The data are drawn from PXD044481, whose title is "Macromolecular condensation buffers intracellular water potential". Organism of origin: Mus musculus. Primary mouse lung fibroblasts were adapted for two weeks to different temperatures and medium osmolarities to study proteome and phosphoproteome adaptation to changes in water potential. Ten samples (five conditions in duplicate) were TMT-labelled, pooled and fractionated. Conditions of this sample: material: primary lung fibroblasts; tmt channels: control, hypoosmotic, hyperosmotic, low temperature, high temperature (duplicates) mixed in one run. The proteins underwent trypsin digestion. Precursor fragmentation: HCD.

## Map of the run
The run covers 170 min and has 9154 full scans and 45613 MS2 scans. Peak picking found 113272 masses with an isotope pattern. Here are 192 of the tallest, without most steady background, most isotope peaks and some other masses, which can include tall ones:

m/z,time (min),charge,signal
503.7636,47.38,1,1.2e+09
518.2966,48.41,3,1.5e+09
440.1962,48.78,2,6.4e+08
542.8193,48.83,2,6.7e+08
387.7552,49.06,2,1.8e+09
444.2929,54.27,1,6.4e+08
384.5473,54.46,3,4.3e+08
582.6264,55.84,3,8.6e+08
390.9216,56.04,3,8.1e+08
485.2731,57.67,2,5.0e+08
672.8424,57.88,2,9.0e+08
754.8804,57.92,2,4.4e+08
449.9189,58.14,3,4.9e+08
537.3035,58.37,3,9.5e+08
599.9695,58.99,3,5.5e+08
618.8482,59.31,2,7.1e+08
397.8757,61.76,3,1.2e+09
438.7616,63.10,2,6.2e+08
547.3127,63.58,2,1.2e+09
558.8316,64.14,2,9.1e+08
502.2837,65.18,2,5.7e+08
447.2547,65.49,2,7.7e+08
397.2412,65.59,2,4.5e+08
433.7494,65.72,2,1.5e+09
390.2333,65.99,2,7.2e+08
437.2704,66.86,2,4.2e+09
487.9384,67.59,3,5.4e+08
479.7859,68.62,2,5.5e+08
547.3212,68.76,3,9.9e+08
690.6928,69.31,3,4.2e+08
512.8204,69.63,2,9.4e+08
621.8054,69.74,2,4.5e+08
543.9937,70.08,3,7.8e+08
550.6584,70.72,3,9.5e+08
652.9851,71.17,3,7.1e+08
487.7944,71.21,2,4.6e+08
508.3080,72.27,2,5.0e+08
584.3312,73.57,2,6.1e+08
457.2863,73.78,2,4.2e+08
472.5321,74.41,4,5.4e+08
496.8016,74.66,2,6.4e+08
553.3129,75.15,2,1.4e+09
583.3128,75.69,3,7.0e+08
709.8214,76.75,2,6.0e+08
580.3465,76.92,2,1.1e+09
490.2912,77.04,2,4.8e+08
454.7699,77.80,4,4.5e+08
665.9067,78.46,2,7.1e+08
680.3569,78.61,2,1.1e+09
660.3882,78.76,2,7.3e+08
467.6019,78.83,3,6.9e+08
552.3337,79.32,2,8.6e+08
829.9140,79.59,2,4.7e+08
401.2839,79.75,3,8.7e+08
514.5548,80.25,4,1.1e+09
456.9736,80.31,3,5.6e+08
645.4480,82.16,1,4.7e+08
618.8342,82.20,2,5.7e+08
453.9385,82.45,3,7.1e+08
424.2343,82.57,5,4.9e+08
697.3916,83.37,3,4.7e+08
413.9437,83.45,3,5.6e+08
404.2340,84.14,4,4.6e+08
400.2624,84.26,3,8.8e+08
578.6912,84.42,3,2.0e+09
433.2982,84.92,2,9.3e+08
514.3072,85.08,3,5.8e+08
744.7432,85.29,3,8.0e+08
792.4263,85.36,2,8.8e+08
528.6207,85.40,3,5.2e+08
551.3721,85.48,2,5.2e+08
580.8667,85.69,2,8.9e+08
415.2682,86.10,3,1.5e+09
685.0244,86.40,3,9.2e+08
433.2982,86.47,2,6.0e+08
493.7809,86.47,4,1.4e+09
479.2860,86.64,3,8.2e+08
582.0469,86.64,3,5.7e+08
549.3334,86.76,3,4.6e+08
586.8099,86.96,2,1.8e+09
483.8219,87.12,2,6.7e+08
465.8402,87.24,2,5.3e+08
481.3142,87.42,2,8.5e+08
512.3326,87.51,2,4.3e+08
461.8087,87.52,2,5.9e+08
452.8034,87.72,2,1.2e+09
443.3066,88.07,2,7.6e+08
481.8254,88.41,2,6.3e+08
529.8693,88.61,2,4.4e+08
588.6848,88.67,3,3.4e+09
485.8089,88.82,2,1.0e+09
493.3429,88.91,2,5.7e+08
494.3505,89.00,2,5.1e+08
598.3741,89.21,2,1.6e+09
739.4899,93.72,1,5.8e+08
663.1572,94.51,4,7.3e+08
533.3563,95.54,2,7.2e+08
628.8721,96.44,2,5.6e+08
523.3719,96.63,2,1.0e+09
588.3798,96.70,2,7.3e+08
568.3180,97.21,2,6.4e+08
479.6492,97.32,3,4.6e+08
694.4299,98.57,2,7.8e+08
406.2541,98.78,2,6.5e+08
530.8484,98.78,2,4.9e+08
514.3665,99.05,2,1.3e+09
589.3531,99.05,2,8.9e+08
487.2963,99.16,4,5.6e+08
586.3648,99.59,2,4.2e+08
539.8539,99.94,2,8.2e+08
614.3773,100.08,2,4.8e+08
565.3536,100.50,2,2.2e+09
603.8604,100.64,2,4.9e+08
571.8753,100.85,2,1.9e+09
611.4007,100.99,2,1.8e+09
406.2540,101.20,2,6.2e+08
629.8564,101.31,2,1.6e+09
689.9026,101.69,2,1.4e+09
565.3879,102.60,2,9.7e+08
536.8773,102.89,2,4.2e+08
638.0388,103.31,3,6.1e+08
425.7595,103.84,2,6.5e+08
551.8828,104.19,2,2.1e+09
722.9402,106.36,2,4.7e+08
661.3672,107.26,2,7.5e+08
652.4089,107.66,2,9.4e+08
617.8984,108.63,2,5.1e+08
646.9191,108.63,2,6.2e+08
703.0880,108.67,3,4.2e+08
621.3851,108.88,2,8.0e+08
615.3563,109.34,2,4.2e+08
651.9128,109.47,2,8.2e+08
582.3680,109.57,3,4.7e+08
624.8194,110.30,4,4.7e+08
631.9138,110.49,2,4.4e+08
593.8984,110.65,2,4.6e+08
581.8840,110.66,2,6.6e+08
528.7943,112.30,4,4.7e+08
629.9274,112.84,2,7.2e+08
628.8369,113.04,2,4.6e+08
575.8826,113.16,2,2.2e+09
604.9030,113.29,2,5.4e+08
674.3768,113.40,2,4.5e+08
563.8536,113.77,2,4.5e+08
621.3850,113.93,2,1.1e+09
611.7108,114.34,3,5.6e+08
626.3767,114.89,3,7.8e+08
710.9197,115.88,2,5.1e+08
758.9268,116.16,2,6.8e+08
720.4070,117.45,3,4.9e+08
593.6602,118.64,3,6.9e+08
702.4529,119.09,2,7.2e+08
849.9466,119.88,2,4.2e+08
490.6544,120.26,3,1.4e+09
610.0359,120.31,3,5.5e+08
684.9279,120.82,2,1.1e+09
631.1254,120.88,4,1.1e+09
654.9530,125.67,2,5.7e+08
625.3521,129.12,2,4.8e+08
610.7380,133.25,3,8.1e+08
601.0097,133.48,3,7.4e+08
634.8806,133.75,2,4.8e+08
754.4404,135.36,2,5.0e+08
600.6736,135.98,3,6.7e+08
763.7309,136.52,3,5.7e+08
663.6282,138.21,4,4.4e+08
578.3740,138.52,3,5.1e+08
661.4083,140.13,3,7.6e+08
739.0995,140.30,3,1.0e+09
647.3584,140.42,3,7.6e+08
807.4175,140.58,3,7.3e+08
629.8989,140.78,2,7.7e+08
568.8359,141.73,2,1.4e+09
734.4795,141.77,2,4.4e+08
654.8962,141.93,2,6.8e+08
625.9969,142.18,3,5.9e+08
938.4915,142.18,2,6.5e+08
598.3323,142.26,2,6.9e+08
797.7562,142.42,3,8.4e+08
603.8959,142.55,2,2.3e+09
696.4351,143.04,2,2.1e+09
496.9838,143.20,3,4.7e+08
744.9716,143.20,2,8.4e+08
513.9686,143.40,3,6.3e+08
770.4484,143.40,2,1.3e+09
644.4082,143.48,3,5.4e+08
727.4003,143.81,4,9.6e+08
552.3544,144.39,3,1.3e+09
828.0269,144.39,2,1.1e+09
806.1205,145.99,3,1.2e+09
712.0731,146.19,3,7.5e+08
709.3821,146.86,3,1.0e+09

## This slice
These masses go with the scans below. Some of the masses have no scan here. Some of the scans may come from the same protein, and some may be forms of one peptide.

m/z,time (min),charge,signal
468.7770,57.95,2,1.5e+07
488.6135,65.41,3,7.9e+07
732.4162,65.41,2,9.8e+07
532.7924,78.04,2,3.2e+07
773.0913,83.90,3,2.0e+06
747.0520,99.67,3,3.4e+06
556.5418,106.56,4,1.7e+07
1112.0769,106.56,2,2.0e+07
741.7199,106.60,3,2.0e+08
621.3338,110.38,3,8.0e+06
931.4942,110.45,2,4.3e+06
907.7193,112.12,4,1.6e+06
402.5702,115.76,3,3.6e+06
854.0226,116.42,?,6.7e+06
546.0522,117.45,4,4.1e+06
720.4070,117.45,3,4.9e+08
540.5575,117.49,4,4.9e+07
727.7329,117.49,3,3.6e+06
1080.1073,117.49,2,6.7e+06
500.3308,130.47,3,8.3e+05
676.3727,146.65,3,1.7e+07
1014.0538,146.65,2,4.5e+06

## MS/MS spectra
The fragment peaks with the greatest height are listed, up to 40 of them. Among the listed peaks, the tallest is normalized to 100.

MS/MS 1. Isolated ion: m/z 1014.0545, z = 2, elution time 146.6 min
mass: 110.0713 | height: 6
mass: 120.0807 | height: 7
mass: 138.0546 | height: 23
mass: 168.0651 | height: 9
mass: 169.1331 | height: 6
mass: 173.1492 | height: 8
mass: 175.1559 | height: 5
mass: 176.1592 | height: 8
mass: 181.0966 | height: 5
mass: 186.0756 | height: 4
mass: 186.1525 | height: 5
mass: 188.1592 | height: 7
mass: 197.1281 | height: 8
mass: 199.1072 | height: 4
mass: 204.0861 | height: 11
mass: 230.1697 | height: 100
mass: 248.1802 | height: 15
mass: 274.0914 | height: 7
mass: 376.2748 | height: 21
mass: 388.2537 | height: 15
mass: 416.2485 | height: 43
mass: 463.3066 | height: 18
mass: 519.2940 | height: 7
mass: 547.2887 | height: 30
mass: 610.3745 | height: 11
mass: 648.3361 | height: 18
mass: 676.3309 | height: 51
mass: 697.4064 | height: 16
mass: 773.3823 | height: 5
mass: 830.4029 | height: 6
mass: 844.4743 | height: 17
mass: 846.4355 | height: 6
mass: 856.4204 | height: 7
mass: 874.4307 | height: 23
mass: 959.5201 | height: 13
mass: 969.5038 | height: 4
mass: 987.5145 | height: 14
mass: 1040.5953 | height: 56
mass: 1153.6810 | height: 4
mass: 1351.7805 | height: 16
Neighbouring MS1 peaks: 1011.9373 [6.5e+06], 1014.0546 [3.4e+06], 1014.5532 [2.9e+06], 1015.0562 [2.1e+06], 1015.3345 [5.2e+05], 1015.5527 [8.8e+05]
Peak annotations: [(376.2748, "y1"), (463.3066, "y2"), (610.3745, "y3"), (697.4064, "y4"), (844.4743, "y5"), (1040.5953, "y7"), (1153.6810, "y8"), (1351.7805, "y10"), (416.2485, "b1"), (547.2887, "b2"), (676.3309, "b3"), (773.3823, "b4"), (874.4307, "b5"), (987.5145, "b6"), (856.4204, "b5-18"), (969.5038, "b6-18"), (388.2537, "a1"), (519.2940, "a2"), (648.3361, "a3"), (846.4355, "a5"), (959.5201, "a6"), (169.1331, "int. PV-28"), (181.0966, "int. PT-18"), (197.1281, "int. PV"), (199.1072, "int. PT"), (120.0807, "imm F"), (230.1697, "tag ion")]
Suggested sequence: (+229.16)-WMEPTIPVFSFSK(+229.16)
Reliability: 99%

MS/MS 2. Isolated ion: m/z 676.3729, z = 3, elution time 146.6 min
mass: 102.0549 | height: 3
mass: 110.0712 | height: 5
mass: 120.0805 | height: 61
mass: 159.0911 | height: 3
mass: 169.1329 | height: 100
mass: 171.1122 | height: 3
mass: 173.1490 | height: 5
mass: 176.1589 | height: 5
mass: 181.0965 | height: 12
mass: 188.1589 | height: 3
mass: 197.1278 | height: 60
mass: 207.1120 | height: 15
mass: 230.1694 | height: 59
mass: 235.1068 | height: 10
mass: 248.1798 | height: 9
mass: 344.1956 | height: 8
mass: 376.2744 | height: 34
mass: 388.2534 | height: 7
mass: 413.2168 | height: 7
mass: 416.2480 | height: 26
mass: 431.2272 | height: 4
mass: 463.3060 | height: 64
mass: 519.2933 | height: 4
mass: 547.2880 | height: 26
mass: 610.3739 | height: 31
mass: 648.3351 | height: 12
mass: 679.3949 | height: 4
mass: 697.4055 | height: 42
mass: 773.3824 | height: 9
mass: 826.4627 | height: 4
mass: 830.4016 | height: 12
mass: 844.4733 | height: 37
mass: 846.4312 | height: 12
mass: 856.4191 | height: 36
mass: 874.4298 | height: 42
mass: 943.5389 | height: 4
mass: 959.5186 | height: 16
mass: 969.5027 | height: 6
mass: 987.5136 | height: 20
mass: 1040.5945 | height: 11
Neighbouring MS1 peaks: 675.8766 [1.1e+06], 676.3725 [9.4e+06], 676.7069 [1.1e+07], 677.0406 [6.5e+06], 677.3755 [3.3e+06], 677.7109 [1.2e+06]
Same neutral mass as scan 1, at another charge and at about the same time. Shared peaks include scan 1's b5, b6, y1, y2, y3, y4, y5 and y7.
Peak annotations: [(376.2744, "y1"), (463.3060, "y2"), (610.3739, "y3"), (697.4055, "y4"), (844.4733, "y5"), (943.5389, "y6"), (1040.5945, "y7"), (416.2480, "b1"), (547.2880, "b2"), (773.3824, "b4"), (874.4298, "b5"), (987.5136, "b6"), (679.3949, "y4-18"), (826.4627, "y5-18"), (856.4191, "b5-18"), (969.5027, "b6-18"), (388.2534, "a1"), (519.2933, "a2"), (648.3351, "a3"), (846.4312, "a5"), (959.5186, "a6"), (169.1329, "int. PV-28"), (197.1278, "int. PV"), (207.1120, "int. FS-28"), (235.1068, "int. FS"), (344.1956, "int. PVF"), (431.2272, "int. PVFS"), (102.0549, "imm E"), (120.0805, "imm F"), (159.0911, "imm W"), (230.1694, "tag ion")]
Suggested sequence: (+229.16)-WMEPTIPVFSFSK(+229.16)
Reliability: 99%

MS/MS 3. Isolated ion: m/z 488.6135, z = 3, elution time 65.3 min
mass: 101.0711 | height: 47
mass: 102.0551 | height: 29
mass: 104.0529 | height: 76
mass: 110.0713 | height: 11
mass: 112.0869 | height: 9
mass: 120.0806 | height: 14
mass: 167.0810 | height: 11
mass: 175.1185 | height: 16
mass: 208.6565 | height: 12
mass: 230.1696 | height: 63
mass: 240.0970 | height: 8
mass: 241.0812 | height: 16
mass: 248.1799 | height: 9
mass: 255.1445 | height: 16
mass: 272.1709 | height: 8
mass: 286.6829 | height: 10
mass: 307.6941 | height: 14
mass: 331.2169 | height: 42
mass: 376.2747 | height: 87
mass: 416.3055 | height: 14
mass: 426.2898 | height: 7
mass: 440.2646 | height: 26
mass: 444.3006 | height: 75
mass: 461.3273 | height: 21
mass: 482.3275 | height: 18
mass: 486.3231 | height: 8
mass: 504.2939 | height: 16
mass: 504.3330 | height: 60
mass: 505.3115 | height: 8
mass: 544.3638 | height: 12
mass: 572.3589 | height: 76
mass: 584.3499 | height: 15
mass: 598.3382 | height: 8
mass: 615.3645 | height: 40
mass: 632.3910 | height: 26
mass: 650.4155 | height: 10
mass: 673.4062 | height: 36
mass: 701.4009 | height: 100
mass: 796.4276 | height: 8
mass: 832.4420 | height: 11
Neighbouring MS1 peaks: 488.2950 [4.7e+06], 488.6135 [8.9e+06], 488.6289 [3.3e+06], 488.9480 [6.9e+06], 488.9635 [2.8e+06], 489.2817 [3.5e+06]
Peak annotations: [(376.2747, "y1"), (504.3330, "y2"), (632.3910, "y3"), (331.2169, "b1"), (444.3006, "b2"), (572.3589, "b3"), (701.4009, "b4"), (832.4420, "b5"), (486.3231, "y2-18"), (615.3645, "y3-17"), (426.2898, "b2-18"), (416.3055, "a2"), (544.3638, "a3"), (673.4062, "a4"), (101.0711, "imm Q"), (102.0551, "imm E"), (104.0529, "imm M"), (230.1696, "tag ion")]
Suggested sequence: (+229.16)-TIQEMQQK(+229.16)
Reliability: 99%

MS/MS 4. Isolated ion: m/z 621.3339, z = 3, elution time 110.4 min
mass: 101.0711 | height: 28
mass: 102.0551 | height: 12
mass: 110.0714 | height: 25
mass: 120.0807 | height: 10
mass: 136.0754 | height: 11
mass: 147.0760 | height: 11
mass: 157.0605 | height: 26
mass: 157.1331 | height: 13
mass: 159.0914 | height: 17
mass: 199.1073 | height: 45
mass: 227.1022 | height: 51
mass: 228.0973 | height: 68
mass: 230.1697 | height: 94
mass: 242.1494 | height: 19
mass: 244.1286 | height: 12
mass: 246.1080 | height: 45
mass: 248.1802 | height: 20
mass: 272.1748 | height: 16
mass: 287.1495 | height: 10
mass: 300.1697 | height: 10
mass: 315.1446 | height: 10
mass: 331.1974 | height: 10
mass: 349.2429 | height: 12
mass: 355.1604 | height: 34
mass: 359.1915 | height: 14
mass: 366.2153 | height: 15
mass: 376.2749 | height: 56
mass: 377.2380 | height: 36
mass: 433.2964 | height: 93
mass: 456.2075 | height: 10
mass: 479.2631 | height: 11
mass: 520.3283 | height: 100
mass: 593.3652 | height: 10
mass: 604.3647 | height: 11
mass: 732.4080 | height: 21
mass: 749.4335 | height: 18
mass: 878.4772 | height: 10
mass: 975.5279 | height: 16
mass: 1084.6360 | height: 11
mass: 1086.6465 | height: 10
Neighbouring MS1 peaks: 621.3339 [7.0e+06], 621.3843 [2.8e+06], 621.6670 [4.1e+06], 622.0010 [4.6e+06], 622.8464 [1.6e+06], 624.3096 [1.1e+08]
Peak annotations: [(376.2749, "y1"), (433.2964, "y2"), (520.3283, "y3"), (749.4335, "y5"), (878.4772, "y6"), (975.5279, "y7"), (246.1080, "b3"), (359.1915, "b4"), (732.4080, "y5-17"), (366.2153, "y5-18(2+)"), (479.2631, "y7-18(2+)"), (157.0605, "b2-18"), (228.0973, "b3-18"), (147.0760, "a2"), (331.1974, "a4"), (199.1073, "int. TP"), (227.1022, "int. PE"), (242.1494, "int. LQ"), (272.1748, "int. WL-28"), (287.1495, "int. QW-28"), (300.1697, "int. WL"), (315.1446, "int. QW"), (355.1604, "int. PEQ"), (456.2075, "int. TPEQ"), (101.0711, "imm Q"), (102.0551, "imm E"), (159.0914, "imm W"), (230.1697, "tag ion")]
Suggested sequence: SSALQWLTPEQTSGK(+229.16)
Reliability: 99%

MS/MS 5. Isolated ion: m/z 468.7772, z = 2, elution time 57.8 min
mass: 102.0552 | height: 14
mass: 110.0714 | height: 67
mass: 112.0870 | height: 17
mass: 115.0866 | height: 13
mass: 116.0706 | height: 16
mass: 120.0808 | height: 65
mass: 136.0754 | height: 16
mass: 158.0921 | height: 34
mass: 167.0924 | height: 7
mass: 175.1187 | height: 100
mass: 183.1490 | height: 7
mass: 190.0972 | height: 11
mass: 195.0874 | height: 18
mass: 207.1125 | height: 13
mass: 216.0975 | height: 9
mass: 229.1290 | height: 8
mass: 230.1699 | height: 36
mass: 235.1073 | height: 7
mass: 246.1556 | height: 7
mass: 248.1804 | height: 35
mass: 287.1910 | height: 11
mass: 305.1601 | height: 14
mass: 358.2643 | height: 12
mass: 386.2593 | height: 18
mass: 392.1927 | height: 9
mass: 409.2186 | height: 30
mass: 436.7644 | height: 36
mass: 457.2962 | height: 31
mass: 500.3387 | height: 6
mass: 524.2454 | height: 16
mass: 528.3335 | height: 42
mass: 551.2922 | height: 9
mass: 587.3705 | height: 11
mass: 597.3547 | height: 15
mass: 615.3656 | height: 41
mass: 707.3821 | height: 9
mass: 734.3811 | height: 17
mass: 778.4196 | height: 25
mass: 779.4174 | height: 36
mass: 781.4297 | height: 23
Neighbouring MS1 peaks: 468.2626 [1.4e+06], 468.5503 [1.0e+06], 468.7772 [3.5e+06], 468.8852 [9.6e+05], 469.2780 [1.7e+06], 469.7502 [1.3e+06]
Peak annotations: [(175.1187, "y1"), (409.2186, "y3"), (551.2922, "y5"), (287.1910, "b1"), (386.2593, "b2"), (457.2962, "b3"), (528.3335, "b4"), (615.3656, "b5"), (158.0921, "y1-17"), (305.1601, "y2-17"), (392.1927, "y3-17"), (597.3547, "b5-18"), (358.2643, "a2"), (500.3387, "a4"), (587.3705, "a5"), (207.1125, "int. SF-28"), (235.1073, "int. SF"), (112.0870, "imm R-17"), (120.0808, "imm F"), (230.1699, "tag ion")]
Suggested sequence: (+229.16)-GVAASFR
Reliability: 99%

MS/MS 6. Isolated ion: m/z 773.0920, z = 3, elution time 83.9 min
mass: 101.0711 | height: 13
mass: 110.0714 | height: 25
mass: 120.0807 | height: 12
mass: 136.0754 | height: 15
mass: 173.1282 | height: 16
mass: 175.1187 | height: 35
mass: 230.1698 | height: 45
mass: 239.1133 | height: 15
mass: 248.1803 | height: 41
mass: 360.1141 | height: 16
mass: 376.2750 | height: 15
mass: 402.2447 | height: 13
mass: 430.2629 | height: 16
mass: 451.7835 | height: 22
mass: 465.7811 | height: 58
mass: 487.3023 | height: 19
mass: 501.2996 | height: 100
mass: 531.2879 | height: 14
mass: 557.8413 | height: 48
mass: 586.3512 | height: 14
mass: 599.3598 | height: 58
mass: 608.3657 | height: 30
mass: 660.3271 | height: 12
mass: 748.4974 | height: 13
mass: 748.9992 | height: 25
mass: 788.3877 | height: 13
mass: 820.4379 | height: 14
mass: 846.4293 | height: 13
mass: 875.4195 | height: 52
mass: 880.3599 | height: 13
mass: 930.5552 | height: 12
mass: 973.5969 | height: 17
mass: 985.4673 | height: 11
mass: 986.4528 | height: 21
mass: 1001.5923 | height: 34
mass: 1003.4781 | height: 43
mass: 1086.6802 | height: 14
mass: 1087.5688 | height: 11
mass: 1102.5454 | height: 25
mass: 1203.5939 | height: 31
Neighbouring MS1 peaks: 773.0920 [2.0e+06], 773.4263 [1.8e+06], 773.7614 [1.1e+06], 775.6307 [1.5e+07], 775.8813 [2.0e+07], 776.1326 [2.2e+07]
Peak annotations: [(175.1187, "y1"), (402.2447, "y3"), (531.2879, "y4"), (660.3271, "y5"), (788.3877, "y6"), (875.4195, "y7"), (1003.4781, "y8"), (1102.5454, "y9"), (1203.5939, "y10"), (430.2629, "b6(2+)"), (930.5552, "b7"), (465.7811, "b7(2+)"), (1001.5923, "b8"), (501.2996, "b8(2+)"), (557.8413, "b9(2+)"), (608.3657, "b10(2+)"), (985.4673, "y8-18"), (986.4528, "y8-17"), (599.3598, "b10-18(2+)"), (973.5969, "a8"), (101.0711, "imm Q"), (230.1698, "tag ion")]
Suggested sequence: (+229.16)-RTLTGTAALTVQSQEENLR
Reliability: 99%

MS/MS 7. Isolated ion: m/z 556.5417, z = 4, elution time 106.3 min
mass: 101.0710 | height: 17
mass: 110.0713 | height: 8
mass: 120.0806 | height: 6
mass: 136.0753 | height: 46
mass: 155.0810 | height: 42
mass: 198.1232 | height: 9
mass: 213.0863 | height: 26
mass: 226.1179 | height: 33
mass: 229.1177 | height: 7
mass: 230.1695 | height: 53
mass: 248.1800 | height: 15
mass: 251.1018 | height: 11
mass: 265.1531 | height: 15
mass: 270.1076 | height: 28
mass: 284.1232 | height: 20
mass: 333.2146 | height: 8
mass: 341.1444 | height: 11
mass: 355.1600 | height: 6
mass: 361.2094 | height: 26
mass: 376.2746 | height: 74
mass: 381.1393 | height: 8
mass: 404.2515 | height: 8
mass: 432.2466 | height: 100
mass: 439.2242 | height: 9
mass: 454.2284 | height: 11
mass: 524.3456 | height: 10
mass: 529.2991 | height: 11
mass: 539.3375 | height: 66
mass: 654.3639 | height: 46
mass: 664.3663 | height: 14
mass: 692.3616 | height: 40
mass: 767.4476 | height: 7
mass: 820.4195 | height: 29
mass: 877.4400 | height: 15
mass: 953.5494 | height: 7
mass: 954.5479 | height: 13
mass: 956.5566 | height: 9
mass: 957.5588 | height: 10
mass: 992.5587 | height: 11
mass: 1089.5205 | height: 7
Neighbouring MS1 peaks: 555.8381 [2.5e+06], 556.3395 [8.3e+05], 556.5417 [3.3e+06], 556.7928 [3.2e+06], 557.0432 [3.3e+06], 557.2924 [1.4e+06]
Peak annotations: [(376.2746, "y1"), (539.3375, "y2"), (654.3639, "y3"), (767.4476, "y4"), (992.5587, "y7"), (361.2094, "b1"), (432.2466, "b2"), (529.2991, "b3"), (692.3616, "b4"), (820.4195, "b5"), (877.4400, "b6"), (1089.5205, "b8"), (333.2146, "a1"), (404.2515, "a2"), (664.3663, "a4"), (155.0810, "int. GP"), (213.0863, "int. PD"), (226.1179, "int. APG"), (229.1177, "int. LD"), (270.1076, "int. GPD"), (284.1232, "int. PDA"), (341.1444, "int. GPDA"), (355.1600, "int. PDAA"), (454.2284, "int. PGALD"), (101.0710, "imm Q"), (136.0753, "imm Y"), (230.1695, "tag ion")]
Suggested sequence: (+229.16)-MAPYQGPDAAPGALDYK(+229.16)
Reliability: 99%

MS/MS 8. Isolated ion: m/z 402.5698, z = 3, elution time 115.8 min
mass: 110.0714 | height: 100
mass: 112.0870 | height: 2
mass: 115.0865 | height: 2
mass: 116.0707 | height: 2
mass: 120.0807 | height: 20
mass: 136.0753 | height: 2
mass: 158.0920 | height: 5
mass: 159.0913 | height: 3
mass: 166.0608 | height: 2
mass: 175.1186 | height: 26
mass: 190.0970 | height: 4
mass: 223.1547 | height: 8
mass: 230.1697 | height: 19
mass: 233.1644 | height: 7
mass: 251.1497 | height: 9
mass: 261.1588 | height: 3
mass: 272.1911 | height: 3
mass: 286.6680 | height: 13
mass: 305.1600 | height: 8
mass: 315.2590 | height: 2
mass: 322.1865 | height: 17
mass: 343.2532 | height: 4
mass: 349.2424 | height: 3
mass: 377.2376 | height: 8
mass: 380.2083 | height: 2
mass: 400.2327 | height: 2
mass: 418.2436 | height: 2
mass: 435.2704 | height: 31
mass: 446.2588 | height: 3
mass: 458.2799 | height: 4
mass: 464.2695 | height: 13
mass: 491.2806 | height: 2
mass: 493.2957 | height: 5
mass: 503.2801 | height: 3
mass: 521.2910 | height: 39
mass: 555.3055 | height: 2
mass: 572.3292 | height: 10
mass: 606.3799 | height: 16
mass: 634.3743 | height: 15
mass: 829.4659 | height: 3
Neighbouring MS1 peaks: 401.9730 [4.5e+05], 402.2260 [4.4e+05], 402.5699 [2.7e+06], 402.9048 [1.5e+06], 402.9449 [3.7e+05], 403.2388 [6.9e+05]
Peak annotations: [(175.1186, "y1"), (322.1865, "y2"), (435.2704, "y3"), (572.3292, "y4"), (286.6680, "y4(2+)"), (829.4659, "y7"), (377.2376, "b1"), (464.2695, "b2"), (521.2910, "b3"), (634.3743, "b4"), (158.0920, "y1-17"), (305.1600, "y2-17"), (418.2436, "y3-17"), (555.3055, "y4-17"), (446.2588, "b2-18"), (503.2801, "b3-18"), (349.2424, "a1"), (493.2957, "a3"), (606.3799, "a4"), (223.1547, "int. LH-28"), (233.1644, "int. LF-28"), (251.1497, "int. LH"), (261.1588, "int. LF"), (110.0714, "imm H"), (112.0870, "imm R-17"), (120.0807, "imm F"), (230.1697, "tag ion")]
Suggested sequence: (+229.16)-FSGLHLFR
Reliability: 99%

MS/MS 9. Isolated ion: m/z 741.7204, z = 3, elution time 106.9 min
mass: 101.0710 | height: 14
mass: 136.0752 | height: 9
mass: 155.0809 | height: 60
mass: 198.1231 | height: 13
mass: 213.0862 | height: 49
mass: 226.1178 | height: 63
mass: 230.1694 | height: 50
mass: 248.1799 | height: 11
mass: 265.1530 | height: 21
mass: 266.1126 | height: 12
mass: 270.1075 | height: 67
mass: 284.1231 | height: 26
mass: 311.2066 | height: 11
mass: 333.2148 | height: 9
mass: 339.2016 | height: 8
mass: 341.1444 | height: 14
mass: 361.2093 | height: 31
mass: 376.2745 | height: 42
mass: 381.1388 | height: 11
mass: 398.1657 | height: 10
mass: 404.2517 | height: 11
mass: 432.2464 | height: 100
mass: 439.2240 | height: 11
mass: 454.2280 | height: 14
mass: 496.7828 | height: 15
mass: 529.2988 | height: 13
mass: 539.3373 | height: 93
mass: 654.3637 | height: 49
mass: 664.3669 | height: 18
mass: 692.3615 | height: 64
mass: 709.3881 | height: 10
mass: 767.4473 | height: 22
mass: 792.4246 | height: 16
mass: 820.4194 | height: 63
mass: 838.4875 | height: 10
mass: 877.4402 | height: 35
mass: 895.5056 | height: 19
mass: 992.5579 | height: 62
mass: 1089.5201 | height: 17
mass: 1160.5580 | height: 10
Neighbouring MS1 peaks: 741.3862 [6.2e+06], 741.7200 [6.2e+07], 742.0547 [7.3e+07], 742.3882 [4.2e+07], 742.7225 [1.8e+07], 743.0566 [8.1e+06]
The same neutral mass as scan 7, at another charge. The peaks in common include that scan's b5, b6, b8, y1, y2, y3, y4 and y7.
Peak annotations: [(376.2745, "y1"), (539.3373, "y2"), (654.3637, "y3"), (767.4473, "y4"), (838.4875, "y5"), (895.5056, "y6"), (992.5579, "y7"), (496.7828, "y7(2+)"), (361.2093, "b1"), (432.2464, "b2"), (529.2988, "b3"), (692.3615, "b4"), (820.4194, "b5"), (877.4402, "b6"), (1089.5201, "b8"), (1160.5580, "b9"), (333.2148, "a1"), (404.2517, "a2"), (664.3669, "a4"), (792.4246, "a5"), (155.0809, "int. GP"), (213.0862, "int. PD"), (226.1178, "int. APG"), (270.1075, "int. GPD"), (284.1231, "int. PDA"), (339.2016, "int. PGAL"), (341.1444, "int. GPDA"), (398.1657, "int. QGPD"), (454.2280, "int. PGALD"), (101.0710, "imm Q"), (136.0752, "imm Y"), (230.1694, "tag ion")]
Suggested sequence: (+229.16)-MAPYQGPDAAPGALDYK(+229.16)
Reliability: 99%

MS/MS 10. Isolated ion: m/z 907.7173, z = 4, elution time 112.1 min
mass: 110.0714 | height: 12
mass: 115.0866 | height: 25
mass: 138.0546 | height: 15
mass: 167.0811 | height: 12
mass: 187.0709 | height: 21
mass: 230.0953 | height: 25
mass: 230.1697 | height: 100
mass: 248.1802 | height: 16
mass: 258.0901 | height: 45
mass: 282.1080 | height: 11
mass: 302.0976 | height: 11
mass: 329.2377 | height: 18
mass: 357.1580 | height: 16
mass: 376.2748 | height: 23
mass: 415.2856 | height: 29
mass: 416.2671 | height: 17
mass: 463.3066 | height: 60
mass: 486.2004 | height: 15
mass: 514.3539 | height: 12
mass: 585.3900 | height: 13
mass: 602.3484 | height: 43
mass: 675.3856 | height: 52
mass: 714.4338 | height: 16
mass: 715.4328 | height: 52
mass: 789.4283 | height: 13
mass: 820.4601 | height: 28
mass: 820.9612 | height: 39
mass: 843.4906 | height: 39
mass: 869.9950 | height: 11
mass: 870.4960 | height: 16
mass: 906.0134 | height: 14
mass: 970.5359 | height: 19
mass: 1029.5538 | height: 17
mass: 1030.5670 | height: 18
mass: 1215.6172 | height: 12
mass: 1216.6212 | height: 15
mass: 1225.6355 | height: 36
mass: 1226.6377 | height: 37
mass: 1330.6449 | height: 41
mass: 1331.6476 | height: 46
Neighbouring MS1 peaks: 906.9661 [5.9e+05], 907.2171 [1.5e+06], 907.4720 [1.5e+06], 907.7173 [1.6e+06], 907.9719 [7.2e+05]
Peak annotations: [(376.2748, "y1"), (463.3066, "y2"), (675.3856, "y4"), (789.4283, "y5"), (1225.6355, "y10"), (820.4601, "y12(2+)"), (869.9950, "y13(2+)"), (329.2377, "b1"), (416.2671, "b2"), (602.3484, "b3"), (715.4328, "b4"), (843.4906, "b5"), (1029.5538, "b7"), (1215.6172, "b9"), (1330.6449, "b10"), (187.0709, "int. GE"), (230.0953, "int. PC(+57.02)-28"), (258.0901, "int. PC(+57.02)"), (302.0976, "int. GED"), (357.1580, "int. PC(+57.02)V"), (415.2856, "int. GK(+229.16)"), (486.2004, "int. PC(+57.02)VE"), (514.3539, "int. VGK(+229.16)"), (585.3900, "int. AVGK(+229.16)"), (230.1697, "tag ion"), (820.9612, "y12(2+) M+1"), (870.4960, "y13(2+) M+1"), (1216.6212, "b9 M+1"), (1226.6377, "y10 M+1"), (1331.6476, "b10 M+1")]
Suggested sequence: (+229.16)-VSWIQGEGEDPC(+57.02)VEAVGK(+229.16)PGGPQNPDSK(+229.16) at M+3
Reliability: 95%

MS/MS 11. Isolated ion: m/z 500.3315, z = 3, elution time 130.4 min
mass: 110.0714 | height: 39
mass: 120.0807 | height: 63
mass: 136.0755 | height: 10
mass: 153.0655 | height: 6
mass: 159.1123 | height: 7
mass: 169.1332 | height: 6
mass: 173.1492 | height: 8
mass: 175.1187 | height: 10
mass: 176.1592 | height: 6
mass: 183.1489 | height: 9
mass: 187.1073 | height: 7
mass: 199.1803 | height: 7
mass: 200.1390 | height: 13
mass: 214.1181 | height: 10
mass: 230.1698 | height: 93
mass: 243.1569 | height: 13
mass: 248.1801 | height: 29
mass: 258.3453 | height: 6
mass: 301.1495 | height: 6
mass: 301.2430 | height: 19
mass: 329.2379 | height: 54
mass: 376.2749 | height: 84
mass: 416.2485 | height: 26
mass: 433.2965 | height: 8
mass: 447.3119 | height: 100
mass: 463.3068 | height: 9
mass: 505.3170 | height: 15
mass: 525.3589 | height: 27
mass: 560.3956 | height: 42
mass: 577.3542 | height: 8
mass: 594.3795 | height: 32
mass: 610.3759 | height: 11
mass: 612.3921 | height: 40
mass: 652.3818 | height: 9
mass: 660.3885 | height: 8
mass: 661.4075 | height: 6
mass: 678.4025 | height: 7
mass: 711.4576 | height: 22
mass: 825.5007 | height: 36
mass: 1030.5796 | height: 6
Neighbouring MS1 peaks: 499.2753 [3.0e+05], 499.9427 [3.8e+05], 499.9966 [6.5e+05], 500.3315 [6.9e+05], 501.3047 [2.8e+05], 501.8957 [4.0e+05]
Peak annotations: [(376.2749, "y1"), (447.3119, "y2"), (560.3956, "y3"), (329.2379, "b1"), (525.3589, "b3"), (612.3921, "b4"), (711.4576, "b5"), (825.5007, "b6"), (594.3795, "b4-18"), (301.2430, "a1"), (159.1123, "int. VS-28"), (187.1073, "int. VS"), (214.1181, "int. VN"), (301.1495, "int. SVN"), (230.1698, "tag ion")]
Suggested sequence: (+229.16)-VPVSVNLLAK(+229.16) at M+1
Reliability: 99%

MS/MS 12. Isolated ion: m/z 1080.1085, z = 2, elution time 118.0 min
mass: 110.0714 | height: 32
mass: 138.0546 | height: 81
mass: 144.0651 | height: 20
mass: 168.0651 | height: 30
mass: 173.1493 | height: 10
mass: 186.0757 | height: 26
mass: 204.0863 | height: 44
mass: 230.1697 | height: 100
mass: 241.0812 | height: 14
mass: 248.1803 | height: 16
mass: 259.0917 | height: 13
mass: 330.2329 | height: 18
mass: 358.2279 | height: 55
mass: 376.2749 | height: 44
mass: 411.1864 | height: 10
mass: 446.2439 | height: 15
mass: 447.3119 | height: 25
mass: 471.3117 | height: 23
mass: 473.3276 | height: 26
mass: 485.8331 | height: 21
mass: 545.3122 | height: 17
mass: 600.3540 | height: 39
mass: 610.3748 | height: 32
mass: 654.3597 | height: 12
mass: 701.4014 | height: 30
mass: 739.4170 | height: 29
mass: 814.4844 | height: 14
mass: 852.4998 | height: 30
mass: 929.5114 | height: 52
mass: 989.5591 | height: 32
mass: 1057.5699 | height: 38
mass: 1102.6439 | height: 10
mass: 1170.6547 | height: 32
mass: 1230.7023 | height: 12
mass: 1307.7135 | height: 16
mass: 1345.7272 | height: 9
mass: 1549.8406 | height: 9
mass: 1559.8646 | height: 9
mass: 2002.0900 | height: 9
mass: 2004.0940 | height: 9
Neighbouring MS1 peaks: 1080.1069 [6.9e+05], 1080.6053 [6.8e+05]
Peak annotations: [(376.2749, "y1"), (447.3119, "y2"), (610.3748, "y3"), (739.4170, "y4"), (852.4998, "y5"), (989.5591, "y6"), (1102.6439, "y7"), (1230.7023, "y8"), (1345.7272, "y9"), (1559.8646, "y11"), (358.2279, "b1"), (471.3117, "b2"), (600.3540, "b3"), (701.4014, "b4"), (814.4844, "b5"), (929.5114, "b6"), (1057.5699, "b7"), (1170.6547, "b8"), (1307.7135, "b9"), (654.3597, "b9(2+)"), (1549.8406, "b11"), (330.2329, "a1"), (110.0714, "imm H"), (230.1697, "tag ion")]
Suggested sequence: (+229.16)-QLETIDQLHLEYAK(+229.16)
Reliability: 99%

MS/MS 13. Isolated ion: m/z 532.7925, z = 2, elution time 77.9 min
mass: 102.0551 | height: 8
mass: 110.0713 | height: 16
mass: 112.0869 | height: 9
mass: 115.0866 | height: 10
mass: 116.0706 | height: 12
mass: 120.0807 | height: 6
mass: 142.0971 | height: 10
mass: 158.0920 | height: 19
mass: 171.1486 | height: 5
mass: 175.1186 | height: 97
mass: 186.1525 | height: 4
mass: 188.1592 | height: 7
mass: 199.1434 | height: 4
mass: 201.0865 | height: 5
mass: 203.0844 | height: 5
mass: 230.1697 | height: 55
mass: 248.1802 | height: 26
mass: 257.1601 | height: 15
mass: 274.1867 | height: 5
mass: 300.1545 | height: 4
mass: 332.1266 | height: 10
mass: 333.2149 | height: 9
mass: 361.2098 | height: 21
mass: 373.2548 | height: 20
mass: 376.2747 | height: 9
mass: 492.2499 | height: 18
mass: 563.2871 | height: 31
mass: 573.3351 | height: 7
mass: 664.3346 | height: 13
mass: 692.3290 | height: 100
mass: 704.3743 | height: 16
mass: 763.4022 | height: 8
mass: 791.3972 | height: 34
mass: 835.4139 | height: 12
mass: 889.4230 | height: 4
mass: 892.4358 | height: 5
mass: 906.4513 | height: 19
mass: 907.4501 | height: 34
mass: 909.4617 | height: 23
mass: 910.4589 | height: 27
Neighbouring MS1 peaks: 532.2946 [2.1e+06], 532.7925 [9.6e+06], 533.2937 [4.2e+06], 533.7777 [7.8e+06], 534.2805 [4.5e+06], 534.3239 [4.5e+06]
Peak annotations: [(175.1186, "y1"), (274.1867, "y2"), (373.2548, "y3"), (573.3351, "y5"), (704.3743, "y6"), (361.2098, "b1"), (492.2499, "b2"), (563.2871, "b3"), (692.3290, "b4"), (791.3972, "b5"), (158.0920, "y1-17"), (257.1601, "y2-17"), (333.2149, "a1"), (664.3346, "a4"), (763.4022, "a5"), (171.1486, "int. VV-28"), (199.1434, "int. VV"), (201.0865, "int. AE"), (203.0844, "int. MA"), (300.1545, "int. AEV"), (332.1266, "int. MAE"), (102.0551, "imm E"), (112.0869, "imm R-17"), (230.1697, "tag ion")]
Suggested sequence: (+229.16)-MMAEVVR
Reliability: 99%

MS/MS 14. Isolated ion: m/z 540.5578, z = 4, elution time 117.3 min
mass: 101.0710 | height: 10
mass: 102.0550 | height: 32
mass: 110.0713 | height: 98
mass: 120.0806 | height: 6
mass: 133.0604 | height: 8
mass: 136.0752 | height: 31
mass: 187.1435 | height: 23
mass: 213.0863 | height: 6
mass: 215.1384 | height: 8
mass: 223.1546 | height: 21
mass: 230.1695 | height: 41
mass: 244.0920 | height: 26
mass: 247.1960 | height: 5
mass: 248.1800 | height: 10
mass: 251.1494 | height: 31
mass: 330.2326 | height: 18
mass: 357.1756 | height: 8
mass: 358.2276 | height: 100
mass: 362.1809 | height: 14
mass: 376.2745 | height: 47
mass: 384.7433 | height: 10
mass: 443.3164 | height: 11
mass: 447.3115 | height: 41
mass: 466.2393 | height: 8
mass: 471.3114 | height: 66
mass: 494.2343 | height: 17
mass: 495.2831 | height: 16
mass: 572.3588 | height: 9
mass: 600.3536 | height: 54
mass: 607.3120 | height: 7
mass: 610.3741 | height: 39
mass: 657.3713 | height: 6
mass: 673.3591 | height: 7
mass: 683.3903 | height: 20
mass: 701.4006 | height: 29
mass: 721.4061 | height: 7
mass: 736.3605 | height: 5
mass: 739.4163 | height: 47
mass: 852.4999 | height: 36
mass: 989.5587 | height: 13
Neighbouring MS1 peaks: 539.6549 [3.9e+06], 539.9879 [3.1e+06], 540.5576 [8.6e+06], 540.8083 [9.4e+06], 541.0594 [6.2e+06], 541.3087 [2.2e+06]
Same neutral mass as scan 12, at another charge. Shared peaks include scan 12's b3, b4, y1, y2, y3, y4, y5 and y6.
Peak annotations: [(376.2745, "y1"), (447.3115, "y2"), (610.3741, "y3"), (739.4163, "y4"), (852.4999, "y5"), (989.5587, "y6"), (495.2831, "y6(2+)"), (358.2276, "b1"), (471.3114, "b2"), (600.3536, "b3"), (701.4006, "b4"), (721.4061, "y4-18"), (683.3903, "b4-18"), (330.2326, "a1"), (443.3164, "a2"), (572.3588, "a3"), (187.1435, "int. TI-28"), (215.1384, "int. TI"), (223.1546, "int. LH-28"), (244.0920, "int. DQ"), (251.1494, "int. LH"), (357.1756, "int. IDQ"), (494.2343, "int. DQLH"), (101.0710, "imm Q"), (102.0550, "imm E"), (110.0713, "imm H"), (136.0752, "imm Y"), (230.1695, "tag ion")]
Suggested sequence: (+229.16)-QLETIDQLHLEYAK(+229.16)
Reliability: 99%

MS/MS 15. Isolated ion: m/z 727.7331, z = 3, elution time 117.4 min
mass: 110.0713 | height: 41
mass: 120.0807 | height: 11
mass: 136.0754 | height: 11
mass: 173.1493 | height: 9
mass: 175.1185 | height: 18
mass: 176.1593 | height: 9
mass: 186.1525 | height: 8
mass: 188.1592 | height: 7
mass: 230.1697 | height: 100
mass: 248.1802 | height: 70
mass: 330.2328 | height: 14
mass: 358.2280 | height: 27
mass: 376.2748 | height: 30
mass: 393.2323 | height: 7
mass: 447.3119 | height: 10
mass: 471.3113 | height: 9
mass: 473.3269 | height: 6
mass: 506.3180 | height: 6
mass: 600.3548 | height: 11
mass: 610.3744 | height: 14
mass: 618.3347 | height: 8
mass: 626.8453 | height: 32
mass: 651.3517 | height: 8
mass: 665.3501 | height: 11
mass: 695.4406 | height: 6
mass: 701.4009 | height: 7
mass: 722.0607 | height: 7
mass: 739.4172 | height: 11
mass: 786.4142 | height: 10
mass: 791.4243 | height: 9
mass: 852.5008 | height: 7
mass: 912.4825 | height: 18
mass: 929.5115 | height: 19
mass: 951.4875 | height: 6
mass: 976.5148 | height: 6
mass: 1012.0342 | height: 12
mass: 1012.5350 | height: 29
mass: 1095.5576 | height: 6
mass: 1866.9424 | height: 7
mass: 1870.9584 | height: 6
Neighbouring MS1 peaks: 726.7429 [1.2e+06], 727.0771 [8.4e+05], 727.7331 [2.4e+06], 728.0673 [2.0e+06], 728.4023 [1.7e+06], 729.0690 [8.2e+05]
Relative to scan 12, the neutral mass is about 21.98 Da heavier. The peaks in common include that scan's b2, b3, b4, y1, y2, y3, y4 and y5. Shifted by that mass, divided by the ion's charge: scan 12's b6 to 951.4875, b9(2+) to 665.3501.
Peak annotations: [(376.2748, "y1"), (447.3119, "y2"), (610.3744, "y3"), (739.4172, "y4"), (852.5008, "y5"), (791.4243, "y11(2+)"), (912.4825, "y13(2+)"), (358.2280, "b1"), (471.3113, "b2"), (600.3548, "b3"), (701.4009, "b4"), (951.4875, "b6"), (665.3501, "b9(2+)"), (786.4142, "b11(2+)"), (330.2328, "a1"), (722.0607, "p-17(3+)"), (110.0713, "imm H"), (136.0754, "imm Y"), (230.1697, "tag ion")]
Suggested sequence: (+229.16)-QLETIDQLHLEYAK(+229.16) + a sodium ion in place of a proton (+21.982 Da) (site open)
Reliability: 90%

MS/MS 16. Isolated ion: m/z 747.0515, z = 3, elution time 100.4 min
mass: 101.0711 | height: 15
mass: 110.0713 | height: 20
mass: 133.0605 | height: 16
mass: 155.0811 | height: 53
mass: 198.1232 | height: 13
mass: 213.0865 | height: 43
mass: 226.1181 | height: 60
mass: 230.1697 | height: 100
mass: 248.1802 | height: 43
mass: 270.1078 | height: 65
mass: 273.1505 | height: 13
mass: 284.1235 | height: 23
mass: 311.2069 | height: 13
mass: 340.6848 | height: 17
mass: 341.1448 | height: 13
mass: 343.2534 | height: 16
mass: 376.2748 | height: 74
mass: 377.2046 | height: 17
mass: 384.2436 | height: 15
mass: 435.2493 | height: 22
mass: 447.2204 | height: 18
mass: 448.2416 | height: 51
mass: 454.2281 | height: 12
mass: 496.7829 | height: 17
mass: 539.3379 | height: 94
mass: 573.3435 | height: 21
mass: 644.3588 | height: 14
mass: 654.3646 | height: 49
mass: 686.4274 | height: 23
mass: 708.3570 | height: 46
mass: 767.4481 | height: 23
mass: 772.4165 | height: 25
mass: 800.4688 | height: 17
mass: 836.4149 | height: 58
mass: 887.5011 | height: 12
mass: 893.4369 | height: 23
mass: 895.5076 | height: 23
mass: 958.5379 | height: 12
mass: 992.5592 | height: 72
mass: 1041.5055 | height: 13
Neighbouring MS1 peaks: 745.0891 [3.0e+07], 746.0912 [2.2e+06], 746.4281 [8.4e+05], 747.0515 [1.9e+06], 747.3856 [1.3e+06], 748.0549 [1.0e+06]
Against scan 9, this peptide measures about 15.99 Da heavier. Recurring here: that scan's y1, y2, y3, y4, y6, y7 and y7(2+). Shifted by that mass: that scan's b1 to 377.2046, b2 to 448.2416, b4 to 708.3570, b5 to 836.4149, b6 to 893.4369.
Peak annotations: [(376.2748, "y1"), (539.3379, "y2"), (654.3646, "y3"), (767.4481, "y4"), (895.5076, "y6"), (992.5592, "y7"), (496.7829, "y7(2+)"), (377.2046, "b1"), (448.2416, "b2"), (708.3570, "b4"), (836.4149, "b5"), (893.4369, "b6"), (384.2436, "b2-64"), (644.3588, "b4-64"), (772.4165, "b5-64"), (155.0811, "int. GP"), (213.0865, "int. PD"), (226.1181, "int. APG"), (270.1078, "int. GPD"), (284.1235, "int. PDA"), (341.1448, "int. GPDA"), (454.2281, "int. PGALD"), (101.0711, "imm Q"), (230.1697, "tag ion")]
Suggested sequence: (+229.16)-M(+15.99)APYQGPDAAPGALDYK(+229.16)
Reliability: 99%

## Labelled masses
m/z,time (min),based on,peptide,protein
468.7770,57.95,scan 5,(+229.16)-GVAASFR,Poglut1
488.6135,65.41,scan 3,(+229.16)-TIQEMQQK(+229.16),Actn4
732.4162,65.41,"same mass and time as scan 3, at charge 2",(+229.16)-TIQEMQQK(+229.16),Actn4
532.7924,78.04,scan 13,(+229.16)-MMAEVVR,Poglut1
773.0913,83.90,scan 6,(+229.16)-RTLTGTAALTVQSQEENLR,Lta4h
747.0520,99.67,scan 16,(+229.16)-M(+15.99)APYQGPDAAPGALDYK(+229.16),Actn4
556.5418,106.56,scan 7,(+229.16)-MAPYQGPDAAPGALDYK(+229.16),Actn4
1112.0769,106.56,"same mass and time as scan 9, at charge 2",(+229.16)-MAPYQGPDAAPGALDYK(+229.16),Actn4
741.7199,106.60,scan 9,(+229.16)-MAPYQGPDAAPGALDYK(+229.16),Actn4
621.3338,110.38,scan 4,SSALQWLTPEQTSGK(+229.16),Lta4h
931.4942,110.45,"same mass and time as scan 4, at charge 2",SSALQWLTPEQTSGK(+229.16),Lta4h
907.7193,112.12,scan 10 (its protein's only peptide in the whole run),(+229.16)-VSWIQGEGEDPC(+57.02)VEAVGK(+229.16)PGGPQNPDSK(+229.16) at M+3,Hexosyltransferase (Q80TE1) (rests on one peptide)
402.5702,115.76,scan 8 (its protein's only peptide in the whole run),(+229.16)-FSGLHLFR,Hexosyltransferase (Q80TE1) (rests on one peptide)
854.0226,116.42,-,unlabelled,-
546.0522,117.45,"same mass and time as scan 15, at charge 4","(+229.16)-QLETIDQLHLEYAK(+229.16), carrying a sodium ion in place of a proton (+21.982 Da) at an undetermined site",Actn4
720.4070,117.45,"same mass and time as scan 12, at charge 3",(+229.16)-QLETIDQLHLEYAK(+229.16),Actn4
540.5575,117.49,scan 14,(+229.16)-QLETIDQLHLEYAK(+229.16),Actn4
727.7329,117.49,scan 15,"(+229.16)-QLETIDQLHLEYAK(+229.16) and a sodium ion in place of a proton (+21.982 Da), position not fixed by the fragments",Actn4
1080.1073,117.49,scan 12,(+229.16)-QLETIDQLHLEYAK(+229.16),Actn4
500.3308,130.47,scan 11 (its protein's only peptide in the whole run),(+229.16)-VPVSVNLLAK(+229.16) at M+1,Rsl1d1 (rests on one peptide)
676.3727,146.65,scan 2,(+229.16)-WMEPTIPVFSFSK(+229.16),Poglut1
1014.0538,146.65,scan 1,(+229.16)-WMEPTIPVFSFSK(+229.16),Poglut1

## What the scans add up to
- Scans 1, 2, 5 and 13: 3 peptides of Protein O-glucosyltransferase 1 (Poglut1, Q8BYB9). These scans cover residues 76-82, 140-152 and 273-279 of its 392 residues.
- Scans 3, 7, 9, 12, 14, 15 and 16: 3 peptides of Alpha-actinin-4 (Actn4, P57780). These scans cover residues 325-332, 523-536 and 884-900 of its 912 residues.
- Scans 4 and 6: 2 peptides of Leukotriene A-4 hydrolase (Lta4h, P24527). These scans cover residues 33-51 and 113-127 of its 611 residues.
- Scans 8 and 10: 2 peptides of Hexosyltransferase (mKIAA1402, Q80TE1). These scans cover residues 46-73 and 722-729 of its 783 residues.